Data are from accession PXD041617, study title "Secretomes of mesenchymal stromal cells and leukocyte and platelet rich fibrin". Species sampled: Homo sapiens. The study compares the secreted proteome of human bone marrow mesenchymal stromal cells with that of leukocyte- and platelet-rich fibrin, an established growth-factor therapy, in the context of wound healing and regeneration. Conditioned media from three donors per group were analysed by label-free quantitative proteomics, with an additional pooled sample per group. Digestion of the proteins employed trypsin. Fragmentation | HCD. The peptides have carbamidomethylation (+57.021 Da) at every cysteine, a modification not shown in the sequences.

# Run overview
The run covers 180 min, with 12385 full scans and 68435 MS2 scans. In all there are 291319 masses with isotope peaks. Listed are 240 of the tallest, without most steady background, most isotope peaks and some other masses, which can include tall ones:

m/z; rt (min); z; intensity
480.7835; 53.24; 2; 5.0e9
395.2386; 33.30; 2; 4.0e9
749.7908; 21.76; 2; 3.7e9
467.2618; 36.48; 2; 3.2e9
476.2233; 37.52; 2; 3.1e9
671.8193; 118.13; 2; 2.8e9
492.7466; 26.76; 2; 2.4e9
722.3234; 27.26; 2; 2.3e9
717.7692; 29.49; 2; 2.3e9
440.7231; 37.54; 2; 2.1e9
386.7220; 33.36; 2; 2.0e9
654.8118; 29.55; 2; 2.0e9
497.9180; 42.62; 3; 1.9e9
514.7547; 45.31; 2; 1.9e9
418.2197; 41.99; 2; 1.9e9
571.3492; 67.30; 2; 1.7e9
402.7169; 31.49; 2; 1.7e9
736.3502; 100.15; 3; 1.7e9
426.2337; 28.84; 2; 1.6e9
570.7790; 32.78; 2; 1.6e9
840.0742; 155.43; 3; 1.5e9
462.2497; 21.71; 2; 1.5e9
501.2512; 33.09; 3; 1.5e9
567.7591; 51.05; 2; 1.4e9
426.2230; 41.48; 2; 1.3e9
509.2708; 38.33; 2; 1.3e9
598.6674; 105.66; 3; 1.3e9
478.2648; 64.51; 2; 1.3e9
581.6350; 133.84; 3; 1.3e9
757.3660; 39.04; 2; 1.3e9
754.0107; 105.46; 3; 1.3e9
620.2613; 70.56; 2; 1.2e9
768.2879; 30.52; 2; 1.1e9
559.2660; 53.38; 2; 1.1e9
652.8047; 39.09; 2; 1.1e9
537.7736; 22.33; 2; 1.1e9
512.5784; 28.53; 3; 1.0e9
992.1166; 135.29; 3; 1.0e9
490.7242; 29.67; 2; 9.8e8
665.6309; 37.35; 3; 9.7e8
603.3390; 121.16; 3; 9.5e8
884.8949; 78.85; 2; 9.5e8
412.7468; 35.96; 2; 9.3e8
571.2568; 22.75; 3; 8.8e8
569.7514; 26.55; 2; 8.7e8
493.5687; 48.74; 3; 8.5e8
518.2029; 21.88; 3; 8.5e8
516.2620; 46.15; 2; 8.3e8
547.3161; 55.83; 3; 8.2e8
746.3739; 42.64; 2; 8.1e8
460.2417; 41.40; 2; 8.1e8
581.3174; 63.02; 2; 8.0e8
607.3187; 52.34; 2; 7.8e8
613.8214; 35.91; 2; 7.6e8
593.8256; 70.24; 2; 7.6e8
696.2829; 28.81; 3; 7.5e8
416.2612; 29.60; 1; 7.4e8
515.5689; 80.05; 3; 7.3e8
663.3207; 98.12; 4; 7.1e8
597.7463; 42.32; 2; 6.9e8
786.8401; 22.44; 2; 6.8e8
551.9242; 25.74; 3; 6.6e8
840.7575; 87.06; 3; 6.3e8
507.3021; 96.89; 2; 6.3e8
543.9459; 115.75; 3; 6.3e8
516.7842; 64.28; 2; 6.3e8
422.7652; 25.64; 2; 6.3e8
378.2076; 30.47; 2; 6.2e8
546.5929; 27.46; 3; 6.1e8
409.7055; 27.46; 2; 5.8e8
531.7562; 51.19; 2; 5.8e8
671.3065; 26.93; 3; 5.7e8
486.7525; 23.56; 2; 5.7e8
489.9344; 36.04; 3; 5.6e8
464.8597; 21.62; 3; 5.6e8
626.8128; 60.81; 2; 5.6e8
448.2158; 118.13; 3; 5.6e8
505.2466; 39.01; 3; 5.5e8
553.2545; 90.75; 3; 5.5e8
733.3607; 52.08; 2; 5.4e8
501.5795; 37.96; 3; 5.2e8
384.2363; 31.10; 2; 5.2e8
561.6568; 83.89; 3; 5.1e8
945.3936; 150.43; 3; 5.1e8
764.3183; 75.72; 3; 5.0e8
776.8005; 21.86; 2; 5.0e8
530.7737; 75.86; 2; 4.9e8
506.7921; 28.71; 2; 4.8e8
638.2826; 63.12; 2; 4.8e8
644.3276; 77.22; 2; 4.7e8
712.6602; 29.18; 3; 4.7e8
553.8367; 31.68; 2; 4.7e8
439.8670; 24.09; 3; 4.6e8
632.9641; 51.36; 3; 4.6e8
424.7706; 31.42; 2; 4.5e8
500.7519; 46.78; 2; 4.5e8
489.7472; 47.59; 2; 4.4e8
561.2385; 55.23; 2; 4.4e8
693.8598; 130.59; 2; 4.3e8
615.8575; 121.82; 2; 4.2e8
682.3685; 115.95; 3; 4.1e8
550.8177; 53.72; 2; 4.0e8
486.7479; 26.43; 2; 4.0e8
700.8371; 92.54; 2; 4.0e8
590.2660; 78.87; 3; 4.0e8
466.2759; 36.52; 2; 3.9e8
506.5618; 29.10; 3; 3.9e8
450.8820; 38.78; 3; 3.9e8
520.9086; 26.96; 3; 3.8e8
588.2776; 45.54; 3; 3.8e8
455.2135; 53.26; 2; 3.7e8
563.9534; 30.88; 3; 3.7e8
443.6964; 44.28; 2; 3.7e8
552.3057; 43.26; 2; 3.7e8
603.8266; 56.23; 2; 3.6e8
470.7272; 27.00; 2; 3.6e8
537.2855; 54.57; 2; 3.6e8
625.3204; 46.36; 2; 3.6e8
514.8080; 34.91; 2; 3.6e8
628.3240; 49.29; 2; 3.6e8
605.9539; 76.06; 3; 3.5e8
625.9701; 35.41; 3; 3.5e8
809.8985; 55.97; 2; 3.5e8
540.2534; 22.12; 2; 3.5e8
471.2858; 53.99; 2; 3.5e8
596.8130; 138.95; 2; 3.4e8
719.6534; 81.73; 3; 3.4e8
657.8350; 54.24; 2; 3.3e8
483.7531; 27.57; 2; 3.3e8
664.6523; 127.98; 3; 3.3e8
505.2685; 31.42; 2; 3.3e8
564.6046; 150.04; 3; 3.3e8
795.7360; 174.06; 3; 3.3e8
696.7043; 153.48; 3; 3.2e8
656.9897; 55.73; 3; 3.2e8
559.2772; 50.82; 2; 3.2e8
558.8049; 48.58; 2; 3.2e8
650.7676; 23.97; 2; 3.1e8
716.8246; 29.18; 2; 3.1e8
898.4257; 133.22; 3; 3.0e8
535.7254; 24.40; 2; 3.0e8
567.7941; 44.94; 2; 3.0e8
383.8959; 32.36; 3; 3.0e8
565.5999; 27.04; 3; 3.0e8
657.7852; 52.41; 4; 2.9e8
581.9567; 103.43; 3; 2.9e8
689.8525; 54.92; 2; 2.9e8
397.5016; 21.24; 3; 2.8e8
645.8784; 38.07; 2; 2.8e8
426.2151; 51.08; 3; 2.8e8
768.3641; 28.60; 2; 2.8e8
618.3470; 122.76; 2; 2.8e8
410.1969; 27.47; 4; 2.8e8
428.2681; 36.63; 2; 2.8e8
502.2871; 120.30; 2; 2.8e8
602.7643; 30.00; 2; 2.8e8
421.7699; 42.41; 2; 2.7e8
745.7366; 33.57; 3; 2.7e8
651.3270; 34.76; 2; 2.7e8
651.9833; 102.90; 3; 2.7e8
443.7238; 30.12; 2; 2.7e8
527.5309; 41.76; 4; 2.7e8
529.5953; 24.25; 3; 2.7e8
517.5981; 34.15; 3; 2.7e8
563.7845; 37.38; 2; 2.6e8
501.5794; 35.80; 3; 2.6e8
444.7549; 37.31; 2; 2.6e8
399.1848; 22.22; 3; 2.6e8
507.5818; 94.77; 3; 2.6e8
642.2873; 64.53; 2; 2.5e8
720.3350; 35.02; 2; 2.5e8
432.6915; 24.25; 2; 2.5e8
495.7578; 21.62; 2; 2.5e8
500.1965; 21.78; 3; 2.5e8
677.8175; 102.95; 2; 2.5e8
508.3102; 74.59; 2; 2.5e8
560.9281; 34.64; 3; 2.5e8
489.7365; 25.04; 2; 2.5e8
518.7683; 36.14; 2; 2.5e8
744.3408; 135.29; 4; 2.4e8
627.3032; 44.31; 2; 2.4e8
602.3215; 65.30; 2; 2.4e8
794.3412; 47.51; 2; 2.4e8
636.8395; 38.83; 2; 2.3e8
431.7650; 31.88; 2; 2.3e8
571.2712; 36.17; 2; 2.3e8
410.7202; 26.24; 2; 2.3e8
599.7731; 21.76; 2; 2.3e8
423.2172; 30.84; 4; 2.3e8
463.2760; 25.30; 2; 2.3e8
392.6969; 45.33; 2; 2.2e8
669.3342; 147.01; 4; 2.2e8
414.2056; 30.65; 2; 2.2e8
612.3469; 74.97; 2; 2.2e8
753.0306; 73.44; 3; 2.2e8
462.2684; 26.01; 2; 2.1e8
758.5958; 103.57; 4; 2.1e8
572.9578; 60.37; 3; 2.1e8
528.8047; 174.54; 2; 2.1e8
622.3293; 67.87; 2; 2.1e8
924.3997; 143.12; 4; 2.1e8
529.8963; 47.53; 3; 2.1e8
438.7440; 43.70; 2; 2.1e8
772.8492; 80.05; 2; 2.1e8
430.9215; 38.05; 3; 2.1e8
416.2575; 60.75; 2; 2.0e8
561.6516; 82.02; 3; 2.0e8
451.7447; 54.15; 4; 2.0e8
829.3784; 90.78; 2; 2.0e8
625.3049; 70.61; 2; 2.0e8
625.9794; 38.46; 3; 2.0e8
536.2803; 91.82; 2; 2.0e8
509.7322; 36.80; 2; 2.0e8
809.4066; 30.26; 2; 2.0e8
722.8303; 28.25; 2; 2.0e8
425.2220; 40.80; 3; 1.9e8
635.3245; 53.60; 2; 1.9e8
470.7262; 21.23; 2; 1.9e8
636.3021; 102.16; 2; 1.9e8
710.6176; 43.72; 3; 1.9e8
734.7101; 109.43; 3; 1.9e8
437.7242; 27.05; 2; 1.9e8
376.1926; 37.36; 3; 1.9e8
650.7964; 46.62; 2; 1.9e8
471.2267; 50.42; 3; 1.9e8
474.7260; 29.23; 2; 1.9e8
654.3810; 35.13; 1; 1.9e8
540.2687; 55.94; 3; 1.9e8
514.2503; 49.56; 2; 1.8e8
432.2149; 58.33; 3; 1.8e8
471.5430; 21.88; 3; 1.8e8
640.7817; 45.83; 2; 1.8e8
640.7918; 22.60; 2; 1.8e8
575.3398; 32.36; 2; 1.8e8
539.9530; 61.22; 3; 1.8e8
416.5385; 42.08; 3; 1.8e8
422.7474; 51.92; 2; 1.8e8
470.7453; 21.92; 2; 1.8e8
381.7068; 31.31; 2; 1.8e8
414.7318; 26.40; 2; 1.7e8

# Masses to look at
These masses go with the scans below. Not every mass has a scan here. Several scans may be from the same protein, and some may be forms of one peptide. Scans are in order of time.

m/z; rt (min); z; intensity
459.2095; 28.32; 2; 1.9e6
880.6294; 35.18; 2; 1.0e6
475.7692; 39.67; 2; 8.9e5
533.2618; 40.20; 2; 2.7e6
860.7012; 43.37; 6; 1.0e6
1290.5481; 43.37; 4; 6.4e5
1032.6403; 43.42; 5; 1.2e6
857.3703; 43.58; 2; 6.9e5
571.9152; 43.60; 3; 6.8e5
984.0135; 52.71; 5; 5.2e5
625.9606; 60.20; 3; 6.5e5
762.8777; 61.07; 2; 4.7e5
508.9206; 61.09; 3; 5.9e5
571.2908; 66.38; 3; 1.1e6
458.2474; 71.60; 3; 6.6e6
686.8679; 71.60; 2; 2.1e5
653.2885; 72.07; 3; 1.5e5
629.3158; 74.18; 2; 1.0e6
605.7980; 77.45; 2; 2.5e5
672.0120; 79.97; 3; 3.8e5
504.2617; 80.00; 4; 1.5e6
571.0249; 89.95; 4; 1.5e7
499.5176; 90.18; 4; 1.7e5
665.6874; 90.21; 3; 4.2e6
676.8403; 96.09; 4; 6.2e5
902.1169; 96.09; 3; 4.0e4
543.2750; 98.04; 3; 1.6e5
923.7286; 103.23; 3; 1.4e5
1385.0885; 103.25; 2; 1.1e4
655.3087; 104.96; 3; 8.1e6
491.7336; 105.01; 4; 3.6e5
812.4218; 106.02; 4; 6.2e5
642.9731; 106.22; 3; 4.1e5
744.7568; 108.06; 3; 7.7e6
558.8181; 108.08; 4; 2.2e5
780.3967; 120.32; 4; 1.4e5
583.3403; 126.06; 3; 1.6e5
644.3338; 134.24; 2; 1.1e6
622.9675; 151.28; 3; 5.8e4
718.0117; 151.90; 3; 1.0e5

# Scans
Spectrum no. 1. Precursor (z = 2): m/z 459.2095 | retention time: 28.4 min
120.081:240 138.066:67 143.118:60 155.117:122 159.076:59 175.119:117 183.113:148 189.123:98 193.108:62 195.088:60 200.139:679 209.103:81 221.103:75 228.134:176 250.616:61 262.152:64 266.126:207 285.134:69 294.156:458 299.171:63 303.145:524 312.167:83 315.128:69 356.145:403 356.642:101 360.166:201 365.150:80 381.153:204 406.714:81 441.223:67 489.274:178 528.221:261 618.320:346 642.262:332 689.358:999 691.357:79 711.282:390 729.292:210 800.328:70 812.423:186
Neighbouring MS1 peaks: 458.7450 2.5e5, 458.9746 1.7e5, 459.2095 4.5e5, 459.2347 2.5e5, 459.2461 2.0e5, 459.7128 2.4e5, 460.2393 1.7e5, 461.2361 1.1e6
Suggested sequence: HQDFNSAV
Probability correct: 99%
Also possible: none in contention
Annotated peaks:
189.123  y2
266.126  b2
381.153  b3
528.221  b4
642.262  b5
729.292  b6
365.150  b6++
800.328  b7
711.282  b6-H2O
356.145  b6-H2O++
356.642  b6-NH3++
120.081  immonium F

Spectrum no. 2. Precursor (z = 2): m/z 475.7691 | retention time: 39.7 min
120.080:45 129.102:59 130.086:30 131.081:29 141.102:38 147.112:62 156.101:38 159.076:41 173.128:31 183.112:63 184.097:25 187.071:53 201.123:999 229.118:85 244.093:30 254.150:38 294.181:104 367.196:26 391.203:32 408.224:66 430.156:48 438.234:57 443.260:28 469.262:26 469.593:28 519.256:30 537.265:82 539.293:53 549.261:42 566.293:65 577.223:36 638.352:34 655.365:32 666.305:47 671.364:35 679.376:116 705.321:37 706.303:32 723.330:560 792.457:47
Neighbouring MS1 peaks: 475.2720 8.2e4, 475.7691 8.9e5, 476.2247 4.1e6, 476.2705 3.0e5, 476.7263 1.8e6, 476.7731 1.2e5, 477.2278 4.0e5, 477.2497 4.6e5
Suggested sequence: ASLLQAGYK
Probability correct: 99%
Also possible: none in contention
Annotated peaks:
147.112  y1
367.196  y3
438.234  y4
566.293  y5
679.376  y6
792.457  y7
159.076  b2
129.102  y1-H2O
130.086  y1-NH3
549.261  y5-NH3
254.150  b3-H2O
131.081  a2

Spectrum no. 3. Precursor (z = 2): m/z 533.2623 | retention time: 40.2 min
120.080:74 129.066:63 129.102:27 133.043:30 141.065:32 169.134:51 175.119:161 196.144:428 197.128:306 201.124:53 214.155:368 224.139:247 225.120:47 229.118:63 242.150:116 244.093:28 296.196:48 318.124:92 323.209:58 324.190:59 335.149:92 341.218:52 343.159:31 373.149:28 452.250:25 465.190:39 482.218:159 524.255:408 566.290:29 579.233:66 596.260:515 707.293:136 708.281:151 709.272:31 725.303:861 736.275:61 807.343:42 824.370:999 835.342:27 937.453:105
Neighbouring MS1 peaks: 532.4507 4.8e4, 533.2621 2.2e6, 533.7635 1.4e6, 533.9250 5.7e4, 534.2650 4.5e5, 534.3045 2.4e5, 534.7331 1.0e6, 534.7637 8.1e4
Suggested sequence: QLVENFCR
Probability correct: 99%
Also possible: none in contention
Annotated peaks:
175.119  y1
335.149  y2
482.218  y3
596.260  y4
725.303  y5
824.370  y6
937.453  y7
242.150  b2
341.218  b3
318.124  y2-NH3
465.190  y3-NH3
579.233  y4-NH3
707.293  y5-H2O
708.281  y5-NH3
807.343  y6-NH3
224.139  b2-H2O
225.120  b2-NH3
323.209  b3-H2O
324.190  b3-NH3
452.250  b4-H2O
566.290  b5-H2O
214.155  a2
524.255  precursor-H2O++
201.124  VE-CO internal
229.118  VE internal
244.093  EN internal
343.159  VEN internal
120.080  immonium F
133.043  immonium C(cam)

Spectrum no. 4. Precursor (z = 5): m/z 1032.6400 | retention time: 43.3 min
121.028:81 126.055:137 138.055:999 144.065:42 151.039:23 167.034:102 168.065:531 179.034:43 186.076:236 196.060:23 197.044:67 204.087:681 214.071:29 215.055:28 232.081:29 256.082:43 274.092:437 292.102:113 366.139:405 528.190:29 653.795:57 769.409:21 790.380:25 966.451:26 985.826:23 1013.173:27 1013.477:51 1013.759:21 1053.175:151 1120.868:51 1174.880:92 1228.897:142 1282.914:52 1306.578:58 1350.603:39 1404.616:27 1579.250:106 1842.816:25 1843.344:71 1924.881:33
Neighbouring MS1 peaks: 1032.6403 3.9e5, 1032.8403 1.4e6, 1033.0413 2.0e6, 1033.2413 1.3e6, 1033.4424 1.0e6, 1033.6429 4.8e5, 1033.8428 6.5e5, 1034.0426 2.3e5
Suggested sequence: no reliable match

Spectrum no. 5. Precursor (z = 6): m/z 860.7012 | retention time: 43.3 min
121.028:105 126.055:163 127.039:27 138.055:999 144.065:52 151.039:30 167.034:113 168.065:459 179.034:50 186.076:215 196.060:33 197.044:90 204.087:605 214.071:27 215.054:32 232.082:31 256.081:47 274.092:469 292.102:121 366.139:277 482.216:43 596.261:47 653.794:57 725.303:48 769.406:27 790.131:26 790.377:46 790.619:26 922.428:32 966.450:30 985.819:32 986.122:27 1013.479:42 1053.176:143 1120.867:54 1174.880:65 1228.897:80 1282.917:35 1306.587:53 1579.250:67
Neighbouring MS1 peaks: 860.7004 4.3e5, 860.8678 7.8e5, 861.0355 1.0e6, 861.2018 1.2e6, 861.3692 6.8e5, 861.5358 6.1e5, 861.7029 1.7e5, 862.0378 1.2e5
Suggested sequence: SRYPHKPEINSTTHPGADLQENFCR plus an N-glycan of composition HexNAc4Hex5NeuAc2 (+2204.772 Da), site not determined
Probability correct: 90%
Also possible: none in contention
Annotated peaks:
482.216  y3
596.261  y4
725.303  y5
966.450  y7
1306.587  y11
653.794  y11++
769.406  b6
138.055  oxonium HexNAc fragment
144.065  oxonium HexNAc fragment
168.065  oxonium HexNAc-2H2O
186.076  oxonium HexNAc-H2O
204.087  oxonium HexNAc
274.092  oxonium NeuAc-H2O
292.102  oxonium NeuAc
366.139  oxonium HexHexNAc
790.131  Y1++++
1053.176  Y1+++
1120.867  Y2+++
1174.880  Y3+++
1228.897  Y4+++
1282.917  Y5+++
1579.250  Y1++
790.377  Y1++++ isotope

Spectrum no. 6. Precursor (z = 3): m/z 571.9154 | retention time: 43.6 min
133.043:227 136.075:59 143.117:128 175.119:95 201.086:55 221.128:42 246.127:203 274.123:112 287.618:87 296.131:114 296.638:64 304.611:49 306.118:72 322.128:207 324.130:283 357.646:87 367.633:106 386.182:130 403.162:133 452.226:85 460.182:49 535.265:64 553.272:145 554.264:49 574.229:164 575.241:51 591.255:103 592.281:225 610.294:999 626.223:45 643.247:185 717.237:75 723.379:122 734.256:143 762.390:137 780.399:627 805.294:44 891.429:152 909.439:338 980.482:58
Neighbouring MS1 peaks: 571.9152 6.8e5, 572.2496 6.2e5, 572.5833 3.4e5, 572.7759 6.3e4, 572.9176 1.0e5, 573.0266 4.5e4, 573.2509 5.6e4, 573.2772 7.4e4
Suggested sequence: CLEGNCAEGLGTNYR
Probability correct: 99%
Also possible: none in contention
Annotated peaks:
175.119  y1
452.226  y3
553.272  y4
610.294  y5
723.379  y6
780.399  y7
909.439  y8
980.482  y9
274.123  b2
403.162  b3
460.182  b4
574.229  b5
734.256  b6
805.294  b7
535.265  y4-H2O
592.281  y5-H2O
762.390  y7-H2O
891.429  y8-H2O
717.237  b6-NH3
133.043  a1
246.127  a2
201.086  AE internal
136.075  immonium Y

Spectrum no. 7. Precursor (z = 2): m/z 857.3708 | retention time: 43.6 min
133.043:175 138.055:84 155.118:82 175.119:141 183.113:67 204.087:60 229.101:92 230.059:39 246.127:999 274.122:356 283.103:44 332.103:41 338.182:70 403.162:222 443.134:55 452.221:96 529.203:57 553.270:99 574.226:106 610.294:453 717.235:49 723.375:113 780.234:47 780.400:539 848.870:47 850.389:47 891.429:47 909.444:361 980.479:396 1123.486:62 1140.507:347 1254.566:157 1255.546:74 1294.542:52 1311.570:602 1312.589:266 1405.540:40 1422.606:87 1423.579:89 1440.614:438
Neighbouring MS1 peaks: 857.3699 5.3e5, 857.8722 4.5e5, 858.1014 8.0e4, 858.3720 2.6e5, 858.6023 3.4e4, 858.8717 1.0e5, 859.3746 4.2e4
Same neutral mass as scan 6, in a different charge state and at about the same time. The peaks in common include that scan's y1, y3, y4, y5, y6, y7, y8 and y9.
Suggested sequence: CLEGNCAEGLGTNYR
Probability correct: 99%
Also possible: none in contention
Annotated peaks:
175.119  y1
338.182  y2
452.221  y3
553.270  y4
610.294  y5
723.375  y6
780.400  y7
909.444  y8
980.479  y9
1140.507  y10
1254.566  y11
1311.570  y12
1440.614  y13
274.122  b2
403.162  b3
574.226  b5
891.429  y8-H2O
1123.486  y10-NH3
1294.542  y12-NH3
1422.606  y13-H2O
1423.579  y13-NH3
717.235  b6-NH3
133.043  a1
246.127  a2
332.103  GNC internal

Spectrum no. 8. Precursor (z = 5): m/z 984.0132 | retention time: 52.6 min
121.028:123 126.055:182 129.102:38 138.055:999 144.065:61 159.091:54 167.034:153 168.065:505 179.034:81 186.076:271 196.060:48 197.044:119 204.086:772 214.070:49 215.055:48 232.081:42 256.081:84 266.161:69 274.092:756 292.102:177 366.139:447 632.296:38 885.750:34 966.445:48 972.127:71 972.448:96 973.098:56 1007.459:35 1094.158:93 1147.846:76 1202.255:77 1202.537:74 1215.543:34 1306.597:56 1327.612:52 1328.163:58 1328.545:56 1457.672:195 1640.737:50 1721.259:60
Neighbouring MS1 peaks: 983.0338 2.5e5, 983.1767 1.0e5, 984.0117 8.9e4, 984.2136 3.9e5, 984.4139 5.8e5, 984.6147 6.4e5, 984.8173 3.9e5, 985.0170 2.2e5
Suggested sequence: no peptide assigned

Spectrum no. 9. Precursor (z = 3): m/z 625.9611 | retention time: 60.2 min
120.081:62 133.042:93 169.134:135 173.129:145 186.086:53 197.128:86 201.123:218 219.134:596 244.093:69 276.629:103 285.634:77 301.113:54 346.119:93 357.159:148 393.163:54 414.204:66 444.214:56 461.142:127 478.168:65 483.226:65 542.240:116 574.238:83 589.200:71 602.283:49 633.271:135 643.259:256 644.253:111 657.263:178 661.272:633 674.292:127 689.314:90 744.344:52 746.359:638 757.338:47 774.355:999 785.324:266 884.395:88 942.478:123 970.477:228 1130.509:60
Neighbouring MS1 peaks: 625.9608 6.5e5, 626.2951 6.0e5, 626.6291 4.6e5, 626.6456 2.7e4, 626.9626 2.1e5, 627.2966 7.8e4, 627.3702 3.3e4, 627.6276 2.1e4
Suggested sequence: RQECSIPVCGQDQVTV
Probability correct: 90%
Also possible: none in contention
Annotated peaks:
219.134  y2
746.359  y7
414.204  b3
574.238  b4
661.272  b5
774.355  b6
970.477  b8
1130.509  b9
201.123  y2-H2O
643.259  b5-H2O
757.338  b6-NH3
942.478  a8
169.134  PV-CO internal
186.086  GQ internal
197.128  PV internal
244.093  QD internal
301.113  GQD internal
346.119  CGQ internal
357.159  PVC internal
461.142  CGQD internal
542.240  PVCGQ internal
657.263  PVCGQD internal
133.042  immonium C(cam)

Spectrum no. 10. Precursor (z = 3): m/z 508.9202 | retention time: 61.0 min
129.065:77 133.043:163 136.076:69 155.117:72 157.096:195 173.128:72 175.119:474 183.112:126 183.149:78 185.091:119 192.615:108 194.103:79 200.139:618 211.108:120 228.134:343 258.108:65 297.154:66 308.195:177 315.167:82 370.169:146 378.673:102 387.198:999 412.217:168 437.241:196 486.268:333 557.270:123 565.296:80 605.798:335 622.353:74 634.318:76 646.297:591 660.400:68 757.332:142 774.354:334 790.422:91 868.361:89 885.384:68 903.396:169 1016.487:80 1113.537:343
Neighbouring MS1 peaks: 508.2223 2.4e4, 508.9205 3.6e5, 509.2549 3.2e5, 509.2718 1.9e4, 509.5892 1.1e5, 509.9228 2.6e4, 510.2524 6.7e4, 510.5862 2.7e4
Suggested sequence: NLSPPLEQCVPDR
Probability correct: 99%
Also possible: none in contention
Annotated peaks:
175.119  y1
387.198  y3
194.103  y3++
486.268  y4
646.297  y5
774.354  y6
903.396  y7
1016.487  y8
1113.537  y9
557.270  y9++
605.798  y10++
228.134  b2
315.167  b3
412.217  b4
622.353  b6
370.169  y3-NH3
757.332  y6-NH3
378.673  y6-H2O++
885.384  y7-H2O
211.108  b2-NH3
297.154  b3-H2O
200.139  a2
157.096  SP-CO internal
185.091  SP internal
258.108  EQ internal
308.195  PPL internal
437.241  PPLE internal
565.296  PPLEQ internal
133.043  immonium C(cam)

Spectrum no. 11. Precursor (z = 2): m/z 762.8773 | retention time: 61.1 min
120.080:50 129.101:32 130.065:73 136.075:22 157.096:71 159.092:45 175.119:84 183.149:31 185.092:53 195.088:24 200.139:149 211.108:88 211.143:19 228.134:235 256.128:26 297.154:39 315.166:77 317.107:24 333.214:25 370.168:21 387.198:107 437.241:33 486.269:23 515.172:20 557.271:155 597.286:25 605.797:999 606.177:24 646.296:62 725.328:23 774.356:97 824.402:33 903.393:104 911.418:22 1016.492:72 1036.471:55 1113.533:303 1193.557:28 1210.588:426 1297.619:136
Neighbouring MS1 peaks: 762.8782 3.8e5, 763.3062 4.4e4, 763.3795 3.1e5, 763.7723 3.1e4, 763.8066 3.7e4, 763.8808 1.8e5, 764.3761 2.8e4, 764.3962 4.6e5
Same neutral mass as scan 10, at another charge and at about the same time. The peaks in common include that scan's y3, y4, y5, y6, y7, y9, y9++ and y10++.
Suggested sequence: NLSPPLEQCVPDR
Probability correct: 99%
Also possible: none in contention
Annotated peaks:
175.119  y1
387.198  y3
486.269  y4
646.296  y5
774.356  y6
903.393  y7
1113.533  y9
557.271  y9++
1210.588  y10
605.797  y10++
1297.619  y11
228.134  b2
315.166  b3
370.168  y3-NH3
1193.557  y10-NH3
597.286  y10-NH3++
211.108  b2-NH3
297.154  b3-H2O
200.139  a2
157.096  SP-CO internal
183.149  PL-CO internal
185.092  SP internal
211.143  PL internal
437.241  PPLE internal
725.328  PPLEQC internal

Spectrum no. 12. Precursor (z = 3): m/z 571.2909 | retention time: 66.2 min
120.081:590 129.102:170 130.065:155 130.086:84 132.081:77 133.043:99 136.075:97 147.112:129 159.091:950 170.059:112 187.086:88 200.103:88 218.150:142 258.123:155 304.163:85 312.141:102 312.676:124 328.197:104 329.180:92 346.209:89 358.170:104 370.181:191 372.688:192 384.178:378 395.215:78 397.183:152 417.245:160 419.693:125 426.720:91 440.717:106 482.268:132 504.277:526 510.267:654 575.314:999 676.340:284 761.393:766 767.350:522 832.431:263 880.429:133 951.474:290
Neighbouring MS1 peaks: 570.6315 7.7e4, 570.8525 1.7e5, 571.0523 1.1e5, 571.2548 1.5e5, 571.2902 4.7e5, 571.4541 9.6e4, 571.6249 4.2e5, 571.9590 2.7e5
Suggested sequence: TTHGLPCLAWASAQAK
Probability correct: 99%
Also possible: none in contention
Annotated peaks:
147.112  y1
218.150  y2
346.209  y3
417.245  y4
504.277  y5
575.314  y6
761.393  y7
832.431  y8
397.183  b4
510.267  b5
304.163  b6++
767.350  b7
384.178  b7++
880.429  b8
440.717  b8++
951.474  b9
129.102  y1-H2O
130.086  y1-NH3
328.197  y3-H2O
329.180  y3-NH3
372.688  y7-NH3++
482.268  a5
200.103  AQ internal
258.123  AW internal
358.170  ASAQ internal
133.043  immonium C(cam)
159.091  immonium W

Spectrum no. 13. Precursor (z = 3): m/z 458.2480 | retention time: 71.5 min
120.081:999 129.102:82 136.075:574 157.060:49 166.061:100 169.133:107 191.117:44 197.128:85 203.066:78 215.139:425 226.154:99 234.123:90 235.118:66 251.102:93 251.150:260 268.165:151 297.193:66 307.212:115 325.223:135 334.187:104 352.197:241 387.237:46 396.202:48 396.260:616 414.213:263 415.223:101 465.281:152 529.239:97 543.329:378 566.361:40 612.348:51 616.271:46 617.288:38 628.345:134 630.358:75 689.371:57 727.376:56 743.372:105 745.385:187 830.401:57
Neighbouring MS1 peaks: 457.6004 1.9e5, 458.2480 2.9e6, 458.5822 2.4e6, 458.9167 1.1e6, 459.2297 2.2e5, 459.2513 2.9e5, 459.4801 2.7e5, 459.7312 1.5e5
Suggested sequence: KPVAFSDYIHPV
Probability correct: 99%
Also possible: none in contention
Annotated peaks:
215.139  y2
352.197  y3
465.281  y4
628.345  y5
743.372  y6
830.401  y7
226.154  b2
325.223  b3
396.260  b4
543.329  b5
630.358  b6
745.385  b7
197.128  y2-H2O
334.187  y3-H2O
307.212  b3-H2O
612.348  b6-H2O
727.376  b7-H2O
203.066  SD internal
235.118  HP internal
251.150  IH internal
268.165  PVA internal
414.213  YIH internal
529.239  DYIH internal
617.288  PVAFSD internal
120.081  immonium F
136.075  immonium Y

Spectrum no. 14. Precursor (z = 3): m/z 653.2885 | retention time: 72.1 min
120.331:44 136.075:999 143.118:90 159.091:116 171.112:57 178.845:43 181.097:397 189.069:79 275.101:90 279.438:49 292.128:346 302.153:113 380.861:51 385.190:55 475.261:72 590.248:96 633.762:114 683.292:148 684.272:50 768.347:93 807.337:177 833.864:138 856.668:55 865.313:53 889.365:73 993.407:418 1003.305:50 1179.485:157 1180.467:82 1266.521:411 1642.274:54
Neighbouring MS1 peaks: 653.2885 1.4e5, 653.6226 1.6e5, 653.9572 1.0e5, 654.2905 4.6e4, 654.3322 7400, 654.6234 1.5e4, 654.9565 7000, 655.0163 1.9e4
Suggested sequence: YQMGIVSWGEGCDRDGK
Probability correct: 99%
Also possible: none in contention
Annotated peaks:
475.261  y4
807.337  y7
993.407  y9
1179.485  y10
590.248  y10++
1266.521  y11
633.762  y11++
683.292  y12++
768.347  y14++
833.864  y15++
292.128  b2
275.101  b2-NH3
143.118  GI-CO internal
171.112  GI internal
189.069  MG internal
302.153  MGI internal
136.075  immonium Y
159.091  immonium W

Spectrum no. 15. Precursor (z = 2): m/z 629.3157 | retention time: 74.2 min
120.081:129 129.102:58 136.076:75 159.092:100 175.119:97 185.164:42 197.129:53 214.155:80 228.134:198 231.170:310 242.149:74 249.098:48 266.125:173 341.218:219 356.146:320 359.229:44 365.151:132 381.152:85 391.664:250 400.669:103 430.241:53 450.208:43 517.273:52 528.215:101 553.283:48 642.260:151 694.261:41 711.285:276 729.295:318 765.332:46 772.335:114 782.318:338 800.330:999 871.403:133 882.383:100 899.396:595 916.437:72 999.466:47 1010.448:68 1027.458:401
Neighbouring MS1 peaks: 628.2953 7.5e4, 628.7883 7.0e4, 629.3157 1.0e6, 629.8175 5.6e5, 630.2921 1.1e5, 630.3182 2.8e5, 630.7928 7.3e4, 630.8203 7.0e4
Relative to scan 1, this peptide measures about 340.21 Da heavier. The peaks in common include scan 1's b2, b3, b4, b5, b6, b6++ and b7.
Suggested sequence: HQDFNSAVQLV
Probability correct: 99%
Also possible: none in contention
Annotated peaks:
231.170  y2
359.229  y3
266.125  b2
381.152  b3
528.215  b4
642.260  b5
729.295  b6
365.151  b6++
800.330  b7
400.669  b7++
899.396  b8
450.208  b8++
1027.458  b9
341.218  y3-H2O
249.098  b2-NH3
711.285  b6-H2O
356.146  b6-H2O++
782.318  b7-H2O
391.664  b7-H2O++
772.335  a7
871.403  a8
999.466  a9
214.155  QL-CO internal
228.134  VQ internal
242.149  QL internal
120.081  immonium F

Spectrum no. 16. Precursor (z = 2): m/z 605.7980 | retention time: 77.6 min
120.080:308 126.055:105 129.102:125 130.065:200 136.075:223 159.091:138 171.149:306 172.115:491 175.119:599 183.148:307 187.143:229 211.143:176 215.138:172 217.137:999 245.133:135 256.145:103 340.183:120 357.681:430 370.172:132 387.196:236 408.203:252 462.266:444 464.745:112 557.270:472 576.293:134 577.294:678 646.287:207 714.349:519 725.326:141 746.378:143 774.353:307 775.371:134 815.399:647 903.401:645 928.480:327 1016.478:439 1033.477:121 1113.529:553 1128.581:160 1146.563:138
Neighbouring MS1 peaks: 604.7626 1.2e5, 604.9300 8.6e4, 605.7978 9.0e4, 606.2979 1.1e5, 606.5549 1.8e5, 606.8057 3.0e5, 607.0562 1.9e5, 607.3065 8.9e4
Relative to scan 10, the neutral mass is about 314.16 Da lighter. The peaks in common include that scan's y1, y3, y5, y6, y7, y8, y9 and y9++.
Suggested sequence: PPLEQCVPDR
Probability correct: 99%
Also possible: none in contention
Annotated peaks:
175.119  y1
387.196  y3
646.287  y5
774.353  y6
903.401  y7
1016.478  y8
1113.529  y9
557.270  y9++
725.326  b6
370.172  y3-NH3
340.183  PLE internal

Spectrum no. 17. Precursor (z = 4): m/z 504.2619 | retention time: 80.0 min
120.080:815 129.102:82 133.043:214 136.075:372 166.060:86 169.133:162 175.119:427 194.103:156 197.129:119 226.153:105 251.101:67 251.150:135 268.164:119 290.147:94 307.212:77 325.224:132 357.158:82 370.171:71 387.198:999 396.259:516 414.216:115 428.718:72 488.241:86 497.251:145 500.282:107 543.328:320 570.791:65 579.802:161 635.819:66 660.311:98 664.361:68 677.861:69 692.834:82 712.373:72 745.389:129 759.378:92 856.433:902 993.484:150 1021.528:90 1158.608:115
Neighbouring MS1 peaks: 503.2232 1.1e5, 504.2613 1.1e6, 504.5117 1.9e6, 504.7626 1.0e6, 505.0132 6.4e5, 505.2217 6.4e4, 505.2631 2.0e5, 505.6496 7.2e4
Compared with scan 13, the neutral mass is about 641.30 Da heavier. Shared peaks include that scan's b2, b3, b4, b5 and b7. Shifted by that mass: scan 13's y2 to 856.433 (y7 here), y3 to 993.484 (y8 here).
Suggested sequence: KPVAFSDYIHPVCLPDR
Probability correct: 99%
Also possible: none in contention
Annotated peaks:
175.119  y1
290.147  y2
387.198  y3
194.103  y3++
500.282  y4
660.311  y5
759.378  y6
856.433  y7
428.718  y7++
993.484  y8
497.251  y8++
692.834  y11++
226.153  b2
325.224  b3
396.259  b4
543.328  b5
745.389  b7
1021.528  b9
1158.608  b10
579.802  b10++
677.861  b12++
370.171  y3-NH3
488.241  y8-H2O++
307.212  b3-H2O
570.791  b10-H2O++
169.133  PV-CO internal
197.129  PV internal
251.150  IH internal
268.164  PVA internal
357.158  PVC internal
414.216  YIH internal
120.080  immonium F
133.043  immonium C(cam)
136.075  immonium Y

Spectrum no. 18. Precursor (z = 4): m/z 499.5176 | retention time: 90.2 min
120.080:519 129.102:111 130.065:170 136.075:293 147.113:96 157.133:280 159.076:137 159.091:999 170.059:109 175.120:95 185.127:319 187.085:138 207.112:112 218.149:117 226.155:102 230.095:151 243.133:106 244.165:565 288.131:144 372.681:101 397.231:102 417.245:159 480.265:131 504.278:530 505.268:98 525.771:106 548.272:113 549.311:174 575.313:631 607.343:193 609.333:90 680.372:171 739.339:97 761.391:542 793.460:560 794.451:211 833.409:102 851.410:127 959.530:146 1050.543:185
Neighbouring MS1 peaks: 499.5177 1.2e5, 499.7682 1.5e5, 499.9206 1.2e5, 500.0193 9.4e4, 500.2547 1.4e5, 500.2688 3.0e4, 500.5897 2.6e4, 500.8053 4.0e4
Compared with scan 12, the neutral mass is about 283.19 Da heavier. Recurring here: scan 12's y1, y2, y4, y5, y6 and y7. Moved by the same mass, divided by the ion's charge: scan 12's b4 to 680.372 (b7 here), b5 to 793.460 (b8 here), b7 to 1050.543 (b10 here), b7++ to 525.771 (b10++ here).
Suggested sequence: LAVTTHGLPCLAWASAQAK
Probability correct: 99%
Also possible: none in contention
Annotated peaks:
147.113  y1
218.149  y2
417.245  y4
504.278  y5
575.313  y6
761.391  y7
185.127  b2
680.372  b7
793.460  b8
397.231  b8++
1050.543  b10
525.771  b10++
129.102  y1-H2O
372.681  y7-NH3++
157.133  a2
159.076  AS internal
159.091  immonium W

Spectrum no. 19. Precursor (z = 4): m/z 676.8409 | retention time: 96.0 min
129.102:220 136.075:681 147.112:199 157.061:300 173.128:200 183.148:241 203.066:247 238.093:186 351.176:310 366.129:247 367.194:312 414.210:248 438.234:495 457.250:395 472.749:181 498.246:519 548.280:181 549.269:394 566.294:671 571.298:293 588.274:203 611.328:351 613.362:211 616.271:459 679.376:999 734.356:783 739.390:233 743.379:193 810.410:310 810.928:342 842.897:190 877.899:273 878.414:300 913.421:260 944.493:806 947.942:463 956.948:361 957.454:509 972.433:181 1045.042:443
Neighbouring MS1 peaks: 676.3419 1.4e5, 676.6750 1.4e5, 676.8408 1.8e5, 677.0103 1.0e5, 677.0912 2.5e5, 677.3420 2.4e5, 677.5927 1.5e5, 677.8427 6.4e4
Against scan 2, this peptide measures about 1753.81 Da heavier. Shared peaks include scan 2's y1, y3, y4, y5 and y6.
Suggested sequence: SDYIHPVCLPDRETAASLLQAGYK
Probability correct: 99%
Also possible: none in contention
Annotated peaks:
147.112  y1
367.194  y3
438.234  y4
566.294  y5
679.376  y6
810.410  y15++
1045.042  y19++
203.066  b2
366.129  b3
616.271  b5
972.433  b8
877.899  b15++
913.421  b16++
956.948  b17++
129.102  y1-H2O
549.269  y5-NH3
947.942  b17-H2O++
588.274  a5
414.210  YIH internal
136.075  immonium Y
957.454  b17++ isotope

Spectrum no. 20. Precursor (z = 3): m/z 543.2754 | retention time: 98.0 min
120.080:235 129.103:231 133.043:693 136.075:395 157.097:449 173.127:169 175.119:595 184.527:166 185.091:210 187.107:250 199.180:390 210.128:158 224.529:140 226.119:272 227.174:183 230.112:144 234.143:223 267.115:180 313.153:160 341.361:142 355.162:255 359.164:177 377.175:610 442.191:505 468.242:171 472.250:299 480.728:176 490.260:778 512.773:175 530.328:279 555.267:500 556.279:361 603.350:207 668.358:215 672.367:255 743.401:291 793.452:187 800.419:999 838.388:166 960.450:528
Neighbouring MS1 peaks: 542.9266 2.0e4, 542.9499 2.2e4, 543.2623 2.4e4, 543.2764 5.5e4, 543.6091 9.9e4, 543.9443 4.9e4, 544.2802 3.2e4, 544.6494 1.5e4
Suggested sequence: SPQELLCGAS(-h2o)LISDR
Probability correct: 90%
Also possible: none in contention
Annotated peaks:
175.119  y1
377.175  y3
490.260  y4
603.350  y5
672.367  y6
743.401  y7
800.419  y8
960.450  y9
480.728  y9++
185.091  b2
313.153  b3
442.191  b4
555.267  b5
668.358  b6
359.164  y3-H2O
472.250  y4-H2O
157.097  a2
199.180  LL-CO internal
226.119  PQ internal
227.174  LL internal
355.162  PQE internal
468.242  PQEL internal
133.043  immonium C(cam)

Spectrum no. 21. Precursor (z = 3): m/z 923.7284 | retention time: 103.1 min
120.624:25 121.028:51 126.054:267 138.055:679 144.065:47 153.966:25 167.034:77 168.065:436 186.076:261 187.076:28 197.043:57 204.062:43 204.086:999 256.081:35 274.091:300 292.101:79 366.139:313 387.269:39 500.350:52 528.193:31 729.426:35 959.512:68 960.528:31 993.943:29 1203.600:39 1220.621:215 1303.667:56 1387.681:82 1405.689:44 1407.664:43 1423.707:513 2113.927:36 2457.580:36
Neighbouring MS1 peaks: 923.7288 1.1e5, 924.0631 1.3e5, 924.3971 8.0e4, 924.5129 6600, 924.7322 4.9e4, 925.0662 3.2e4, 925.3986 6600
Suggested sequence: N(HexNAc3Hex4NeuAc1)FTENDLLVR
Probability correct: 90%
Also possible: none in contention
Annotated peaks:
387.269  y3
500.350  y4
729.426  y6
959.512  y8
138.055  oxonium HexNAc fragment
144.065  oxonium HexNAc fragment
168.065  oxonium HexNAc-2H2O
186.076  oxonium HexNAc-H2O
204.086  oxonium HexNAc
274.091  oxonium NeuAc-H2O
292.101  oxonium NeuAc
366.139  oxonium HexHexNAc
528.193  oxonium Hex2HexNAc
1220.621  Y0
1423.707  Y1

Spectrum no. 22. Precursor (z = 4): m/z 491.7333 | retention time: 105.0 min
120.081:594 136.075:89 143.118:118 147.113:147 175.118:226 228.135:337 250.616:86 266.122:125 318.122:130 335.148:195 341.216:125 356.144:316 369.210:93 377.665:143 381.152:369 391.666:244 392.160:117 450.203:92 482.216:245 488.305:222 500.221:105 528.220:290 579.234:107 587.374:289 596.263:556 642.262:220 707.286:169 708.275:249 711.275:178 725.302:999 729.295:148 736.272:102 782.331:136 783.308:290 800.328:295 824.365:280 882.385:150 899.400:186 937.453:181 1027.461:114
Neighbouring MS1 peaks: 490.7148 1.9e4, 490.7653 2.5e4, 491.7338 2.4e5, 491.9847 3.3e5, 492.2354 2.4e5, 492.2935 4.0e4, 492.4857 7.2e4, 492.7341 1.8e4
Against scan 15, this peptide measures about 706.29 Da heavier. Recurring here: that scan's b3, b4, b5, b6, b7, b8, b8++ and b9. Shifted by that mass: scan 15's y2 to 937.453 (y7 here).
Suggested sequence: HQDFNSAVQLVENFCR
Probability correct: 99%
Also possible: none in contention
Annotated peaks:
175.118  y1
335.148  y2
482.216  y3
596.263  y4
725.302  y5
824.365  y6
937.453  y7
266.122  b2
381.152  b3
528.220  b4
642.262  b5
729.295  b6
800.328  b7
899.400  b8
450.203  b8++
1027.461  b9
318.122  y2-NH3
579.234  y4-NH3
707.286  y5-H2O
708.275  y5-NH3
711.275  b6-H2O
356.144  b6-H2O++
783.308  b7-NH3
391.666  b7-H2O++
392.160  b7-NH3++
500.221  a4
228.135  VQ internal
341.216  VQL internal
120.081  immonium F

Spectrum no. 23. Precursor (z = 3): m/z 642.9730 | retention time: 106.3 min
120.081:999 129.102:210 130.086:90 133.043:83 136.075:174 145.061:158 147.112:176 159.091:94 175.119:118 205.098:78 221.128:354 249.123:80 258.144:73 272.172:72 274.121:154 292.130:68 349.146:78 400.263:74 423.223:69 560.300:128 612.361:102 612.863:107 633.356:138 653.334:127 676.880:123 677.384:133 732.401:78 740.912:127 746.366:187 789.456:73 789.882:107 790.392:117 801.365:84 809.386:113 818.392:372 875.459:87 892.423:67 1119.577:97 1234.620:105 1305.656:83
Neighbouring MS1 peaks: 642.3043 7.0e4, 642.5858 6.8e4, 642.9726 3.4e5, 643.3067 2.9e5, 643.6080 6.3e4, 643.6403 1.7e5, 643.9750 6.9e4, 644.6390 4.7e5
Suggested sequence: (carb)-TFGSGEADCGLRPLFEK
Probability correct: 85%
Also possible: something else, 15%
Annotated peaks:
147.112  y1
423.223  y3
633.356  y5
789.456  y6
560.300  y9++
1234.620  y10
1305.656  y11
653.334  y11++
746.366  y13++
789.882  y14++
818.392  y15++
145.061  b1
292.130  b2
349.146  b3
129.102  y1-H2O
130.086  y1-NH3
258.144  y2-H2O
809.386  y15-H2O++
274.121  b2-H2O
205.098  FG internal
120.081  immonium F
133.043  immonium C(cam)

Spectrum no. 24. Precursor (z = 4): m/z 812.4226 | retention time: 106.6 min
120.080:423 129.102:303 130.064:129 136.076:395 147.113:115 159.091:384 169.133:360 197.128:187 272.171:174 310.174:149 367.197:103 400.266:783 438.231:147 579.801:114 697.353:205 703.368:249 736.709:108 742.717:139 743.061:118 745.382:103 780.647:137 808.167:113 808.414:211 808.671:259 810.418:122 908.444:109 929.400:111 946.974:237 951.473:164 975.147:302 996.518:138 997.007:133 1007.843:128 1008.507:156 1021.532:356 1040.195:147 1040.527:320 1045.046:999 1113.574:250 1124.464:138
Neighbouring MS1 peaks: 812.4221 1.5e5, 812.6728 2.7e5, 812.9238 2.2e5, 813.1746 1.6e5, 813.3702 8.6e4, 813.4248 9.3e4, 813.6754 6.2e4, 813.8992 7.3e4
Compared with scan 19, the neutral mass is about 542.33 Da heavier. The peaks in common include scan 19's y1, y3, y4, y15++ and y19++. Moved by the same mass: scan 19's b2 to 745.382 (b7 here), b3 to 908.444 (b8 here).
Suggested sequence: KPVAFSDYIHPVCLPDRETAASLLQAGYK
Probability correct: 99%
Also possible: none in contention
Annotated peaks:
147.113  y1
310.174  y2
367.197  y3
438.231  y4
810.418  y15++
946.974  y17++
996.518  y18++
1045.046  y19++
1007.843  y27+++
1040.195  y28+++
272.171  b5++
745.382  b7
908.444  b8
1021.532  b9
579.801  b10++
1113.574  b19++
742.717  b19+++
129.102  y1-H2O
808.167  precursor-NH3++++
169.133  PV-CO internal
197.128  PV internal
120.080  immonium F
136.076  immonium Y
808.414  precursor-NH3++++ isotope
808.671  precursor-NH3++++ 2nd isotope
1040.527  y28+++ isotope

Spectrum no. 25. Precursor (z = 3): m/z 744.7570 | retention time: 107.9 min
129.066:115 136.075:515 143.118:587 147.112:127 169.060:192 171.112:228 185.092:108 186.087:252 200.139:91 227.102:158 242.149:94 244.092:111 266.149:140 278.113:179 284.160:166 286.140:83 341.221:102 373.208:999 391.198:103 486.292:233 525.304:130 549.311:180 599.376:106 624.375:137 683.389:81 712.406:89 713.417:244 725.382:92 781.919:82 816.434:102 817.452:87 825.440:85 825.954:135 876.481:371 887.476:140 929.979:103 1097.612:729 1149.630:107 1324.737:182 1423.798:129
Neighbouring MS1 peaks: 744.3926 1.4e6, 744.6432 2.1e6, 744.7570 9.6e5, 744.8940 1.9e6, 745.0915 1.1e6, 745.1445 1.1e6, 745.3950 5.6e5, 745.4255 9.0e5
Suggested sequence: GQPSVLQVVNLPIVERPVCK
Probability correct: 90%
Also possible: none in contention
Annotated peaks:
147.112  y1
887.476  y7
1097.612  y9
549.311  y9++
1324.737  y11
1423.798  y12
712.406  y12++
186.087  b2
817.452  y14-NH3++
169.060  b2-NH3
266.149  PSV-H2O internal
284.160  PSV internal
525.304  PSVLQ internal
624.375  PSVLQV internal

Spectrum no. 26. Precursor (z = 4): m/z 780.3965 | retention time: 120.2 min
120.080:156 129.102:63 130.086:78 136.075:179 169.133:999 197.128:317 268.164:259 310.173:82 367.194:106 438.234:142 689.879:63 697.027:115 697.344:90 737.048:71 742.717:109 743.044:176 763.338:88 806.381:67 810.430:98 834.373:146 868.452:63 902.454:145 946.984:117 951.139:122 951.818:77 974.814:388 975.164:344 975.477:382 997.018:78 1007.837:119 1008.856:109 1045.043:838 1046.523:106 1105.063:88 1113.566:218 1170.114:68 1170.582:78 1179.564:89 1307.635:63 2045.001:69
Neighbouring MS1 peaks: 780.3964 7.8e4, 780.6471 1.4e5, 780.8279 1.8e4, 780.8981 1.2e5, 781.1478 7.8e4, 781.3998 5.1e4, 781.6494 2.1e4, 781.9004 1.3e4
Relative to scan 24, the neutral mass is about 128.10 Da lighter. Shared peaks include that scan's y2, y3, y4, y15++, y17++, y19++ and y27+++.
Suggested sequence: PVAFSDYIHPVCLPDRETAASLLQAGYK
Probability correct: 90%
Also possible: none in contention
Annotated peaks:
310.173  y2
367.194  y3
438.234  y4
810.430  y15++
946.984  y17++
1045.043  y19++
697.027  y19+++
1113.566  y20++
742.717  y20+++
1170.114  y21++
951.139  y25+++
974.814  y26+++
1007.837  y27+++
197.128  b2
268.164  b3
129.102  y1-H2O
130.086  y1-NH3
1105.063  y20-NH3++
169.133  a2
120.080  immonium F
136.075  immonium Y

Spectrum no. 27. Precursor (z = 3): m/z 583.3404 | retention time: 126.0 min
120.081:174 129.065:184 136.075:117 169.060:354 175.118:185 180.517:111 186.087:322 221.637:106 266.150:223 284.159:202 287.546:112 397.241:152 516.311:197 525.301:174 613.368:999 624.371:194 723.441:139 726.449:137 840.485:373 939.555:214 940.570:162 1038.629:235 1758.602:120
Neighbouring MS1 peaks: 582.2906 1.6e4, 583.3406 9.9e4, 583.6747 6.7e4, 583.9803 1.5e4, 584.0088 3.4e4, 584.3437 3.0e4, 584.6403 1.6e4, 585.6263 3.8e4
Against scan 25, the neutral mass is about 484.25 Da lighter. Recurring here: scan 25's b2. Shifted by that mass: scan 25's y9 to 613.368 (y5 here), y11 to 840.485 (y7 here), y12 to 939.555 (y8 here).
Suggested sequence: GQPSVLQVVNLPIVER
Probability correct: 99%
Also possible: none in contention
Annotated peaks:
175.118  y1
516.311  y4
613.368  y5
726.449  y6
840.485  y7
939.555  y8
1038.629  y9
186.087  b2
169.060  b2-NH3
266.150  PSV-H2O internal
284.159  PSV internal
397.241  PSVL internal
525.301  PSVLQ internal
624.371  PSVLQV internal

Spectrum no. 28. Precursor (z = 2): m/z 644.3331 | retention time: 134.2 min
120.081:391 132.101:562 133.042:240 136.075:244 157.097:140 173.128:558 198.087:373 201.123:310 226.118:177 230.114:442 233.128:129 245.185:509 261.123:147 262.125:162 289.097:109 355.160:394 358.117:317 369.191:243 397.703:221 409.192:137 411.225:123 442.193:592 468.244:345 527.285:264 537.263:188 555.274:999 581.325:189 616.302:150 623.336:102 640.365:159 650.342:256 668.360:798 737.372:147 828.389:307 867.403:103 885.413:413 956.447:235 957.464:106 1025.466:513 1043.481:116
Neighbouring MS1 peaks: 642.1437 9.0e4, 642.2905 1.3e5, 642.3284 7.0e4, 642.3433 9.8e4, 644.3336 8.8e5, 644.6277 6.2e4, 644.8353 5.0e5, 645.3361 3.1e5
Against scan 20, this peptide measures about 340.15 Da lighter. Shared peaks include that scan's b4, b5 and b6.
Suggested sequence: SPQELLCGASLI
Probability correct: 99%
Also possible: none in contention
Annotated peaks:
132.101  y1
245.185  y2
442.193  b4
555.274  b5
668.360  b6
828.389  b7
885.413  b8
956.447  b9
1043.481  b10
537.263  b5-H2O
650.342  b6-H2O
867.403  b8-H2O
1025.466  b10-H2O
157.097  a2
527.285  a5
640.365  a6
173.128  SL-CO internal
201.123  SL internal
226.118  PQ internal
289.097  CGA internal
355.160  PQE internal
468.244  PQEL internal
581.325  PQELL internal
133.042  immonium C(cam)

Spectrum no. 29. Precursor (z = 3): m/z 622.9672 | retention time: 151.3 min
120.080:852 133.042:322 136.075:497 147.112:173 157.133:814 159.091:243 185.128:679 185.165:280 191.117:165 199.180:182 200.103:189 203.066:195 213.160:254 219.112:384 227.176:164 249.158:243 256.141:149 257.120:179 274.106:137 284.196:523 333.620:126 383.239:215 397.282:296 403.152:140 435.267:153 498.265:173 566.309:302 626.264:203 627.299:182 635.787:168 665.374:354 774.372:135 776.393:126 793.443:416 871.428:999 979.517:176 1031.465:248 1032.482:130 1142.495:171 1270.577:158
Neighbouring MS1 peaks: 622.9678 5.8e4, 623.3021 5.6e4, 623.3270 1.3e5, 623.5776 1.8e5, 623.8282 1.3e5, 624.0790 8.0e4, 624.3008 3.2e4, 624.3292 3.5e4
Suggested sequence: SDAEIGMSPWQVMLFR
Probability correct: 99%
Also possible: none in contention
Annotated peaks:
435.267  y3
566.309  y4
665.374  y5
793.443  y6
979.517  y7
203.066  b2
274.106  b3
403.152  b4
120.080  immonium F
159.091  immonium W

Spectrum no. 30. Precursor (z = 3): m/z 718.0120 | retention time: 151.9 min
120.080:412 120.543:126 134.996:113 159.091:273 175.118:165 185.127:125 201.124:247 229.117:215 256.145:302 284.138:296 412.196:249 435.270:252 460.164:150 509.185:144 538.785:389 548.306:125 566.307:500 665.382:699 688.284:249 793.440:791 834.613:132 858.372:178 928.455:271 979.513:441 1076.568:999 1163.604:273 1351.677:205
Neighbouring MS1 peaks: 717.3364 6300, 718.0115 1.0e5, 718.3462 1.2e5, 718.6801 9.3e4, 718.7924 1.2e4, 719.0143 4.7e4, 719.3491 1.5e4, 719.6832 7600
Against scan 29, this peptide measures about 285.13 Da heavier. Shared peaks include scan 29's y3, y4, y5, y6 and y7. Shifted by that mass: that scan's b4 to 688.284 (b7 here).
Suggested sequence: VEGSDAEIGMSPWQVMLFR
Probability correct: 99%
Also possible: none in contention
Annotated peaks:
175.118  y1
435.270  y3
566.307  y4
665.382  y5
793.440  y6
979.513  y7
1076.568  y8
538.785  y8++
1163.604  y9
1351.677  y11
229.117  b2
688.284  b7
858.372  b9
201.124  a2
256.145  PW-CO internal
284.138  PW internal
412.196  PWQ internal
120.080  immonium F
159.091  immonium W

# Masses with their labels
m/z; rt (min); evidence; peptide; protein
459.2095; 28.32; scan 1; HQDFNSAV; F2
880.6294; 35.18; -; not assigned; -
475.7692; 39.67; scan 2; ASLLQAGYK; F2
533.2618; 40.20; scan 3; QLVENFCR; F2
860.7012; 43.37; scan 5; SRYPHKPEINSTTHPGADLQENFCR + an N-glycan of composition HexNAc4Hex5NeuAc2 (+2204.772 Da) (site open); F2
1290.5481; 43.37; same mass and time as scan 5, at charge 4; SRYPHKPEINSTTHPGADLQENFCR + an N-glycan of composition HexNAc4Hex5NeuAc2 (+2204.772 Da) (site open); F2
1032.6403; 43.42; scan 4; not assigned; -
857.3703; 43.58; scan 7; CLEGNCAEGLGTNYR; F2
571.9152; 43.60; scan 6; CLEGNCAEGLGTNYR; F2
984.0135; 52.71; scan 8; not assigned; -
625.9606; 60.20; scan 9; RQECSIPVCGQDQVTV; F2
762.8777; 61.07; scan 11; NLSPPLEQCVPDR; F2
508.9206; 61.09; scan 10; NLSPPLEQCVPDR; F2
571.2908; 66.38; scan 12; TTHGLPCLAWASAQAK; F2
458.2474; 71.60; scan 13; KPVAFSDYIHPV; F2
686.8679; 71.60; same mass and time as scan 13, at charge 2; KPVAFSDYIHPV; F2
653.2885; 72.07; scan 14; YQMGIVSWGEGCDRDGK; F2
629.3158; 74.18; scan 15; HQDFNSAVQLV; F2
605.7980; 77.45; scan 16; PPLEQCVPDR; F2
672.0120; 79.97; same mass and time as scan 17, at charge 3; KPVAFSDYIHPVCLPDR; F2
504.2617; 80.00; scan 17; KPVAFSDYIHPVCLPDR; F2
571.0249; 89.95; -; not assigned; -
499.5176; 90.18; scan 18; LAVTTHGLPCLAWASAQAK; F2
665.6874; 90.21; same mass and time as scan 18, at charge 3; LAVTTHGLPCLAWASAQAK; F2
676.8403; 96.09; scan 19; SDYIHPVCLPDRETAASLLQAGYK; F2
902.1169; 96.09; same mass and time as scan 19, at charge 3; SDYIHPVCLPDRETAASLLQAGYK; F2
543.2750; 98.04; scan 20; SPQELLCGAS(-h2o)LISDR; F2
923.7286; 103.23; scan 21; N(HexNAc3Hex4NeuAc1)FTENDLLVR; F2
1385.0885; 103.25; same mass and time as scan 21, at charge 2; N(HexNAc3Hex4NeuAc1)FTENDLLVR; F2
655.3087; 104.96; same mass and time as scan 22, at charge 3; HQDFNSAVQLVENFCR; F2
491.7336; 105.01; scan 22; HQDFNSAVQLVENFCR; F2
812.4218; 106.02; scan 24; KPVAFSDYIHPVCLPDRETAASLLQAGYK; F2
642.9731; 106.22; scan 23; (carb)-TFGSGEADCGLRPLFEK; F2
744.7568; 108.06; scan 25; GQPSVLQVVNLPIVERPVCK; F2
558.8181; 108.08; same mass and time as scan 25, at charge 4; GQPSVLQVVNLPIVERPVCK; F2
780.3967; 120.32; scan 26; PVAFSDYIHPVCLPDRETAASLLQAGYK; F2
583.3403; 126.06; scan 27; GQPSVLQVVNLPIVER; F2
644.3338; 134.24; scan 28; SPQELLCGASLI; F2
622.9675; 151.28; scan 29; SDAEIGMSPWQVMLFR; F2
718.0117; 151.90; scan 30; VEGSDAEIGMSPWQVMLFR; F2

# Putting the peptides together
- Scans 1, 2, 3, 5, 6, 7, 9, 10, 11, 12, 13, 14, 15, 16, 17, 18, 19, 20, 21, 22, 23, 24, 25, 26, 27, 28, 29 and 30: 26 peptides of Prothrombin (F2, P00734). These scans cover residues 103-117, 134-158, 178-193, 205-217, 225-243, 248-263, 328-344, 365-383, 385-399, 416-425, 470-498, 518-537 and 583-599 of its 622 residues.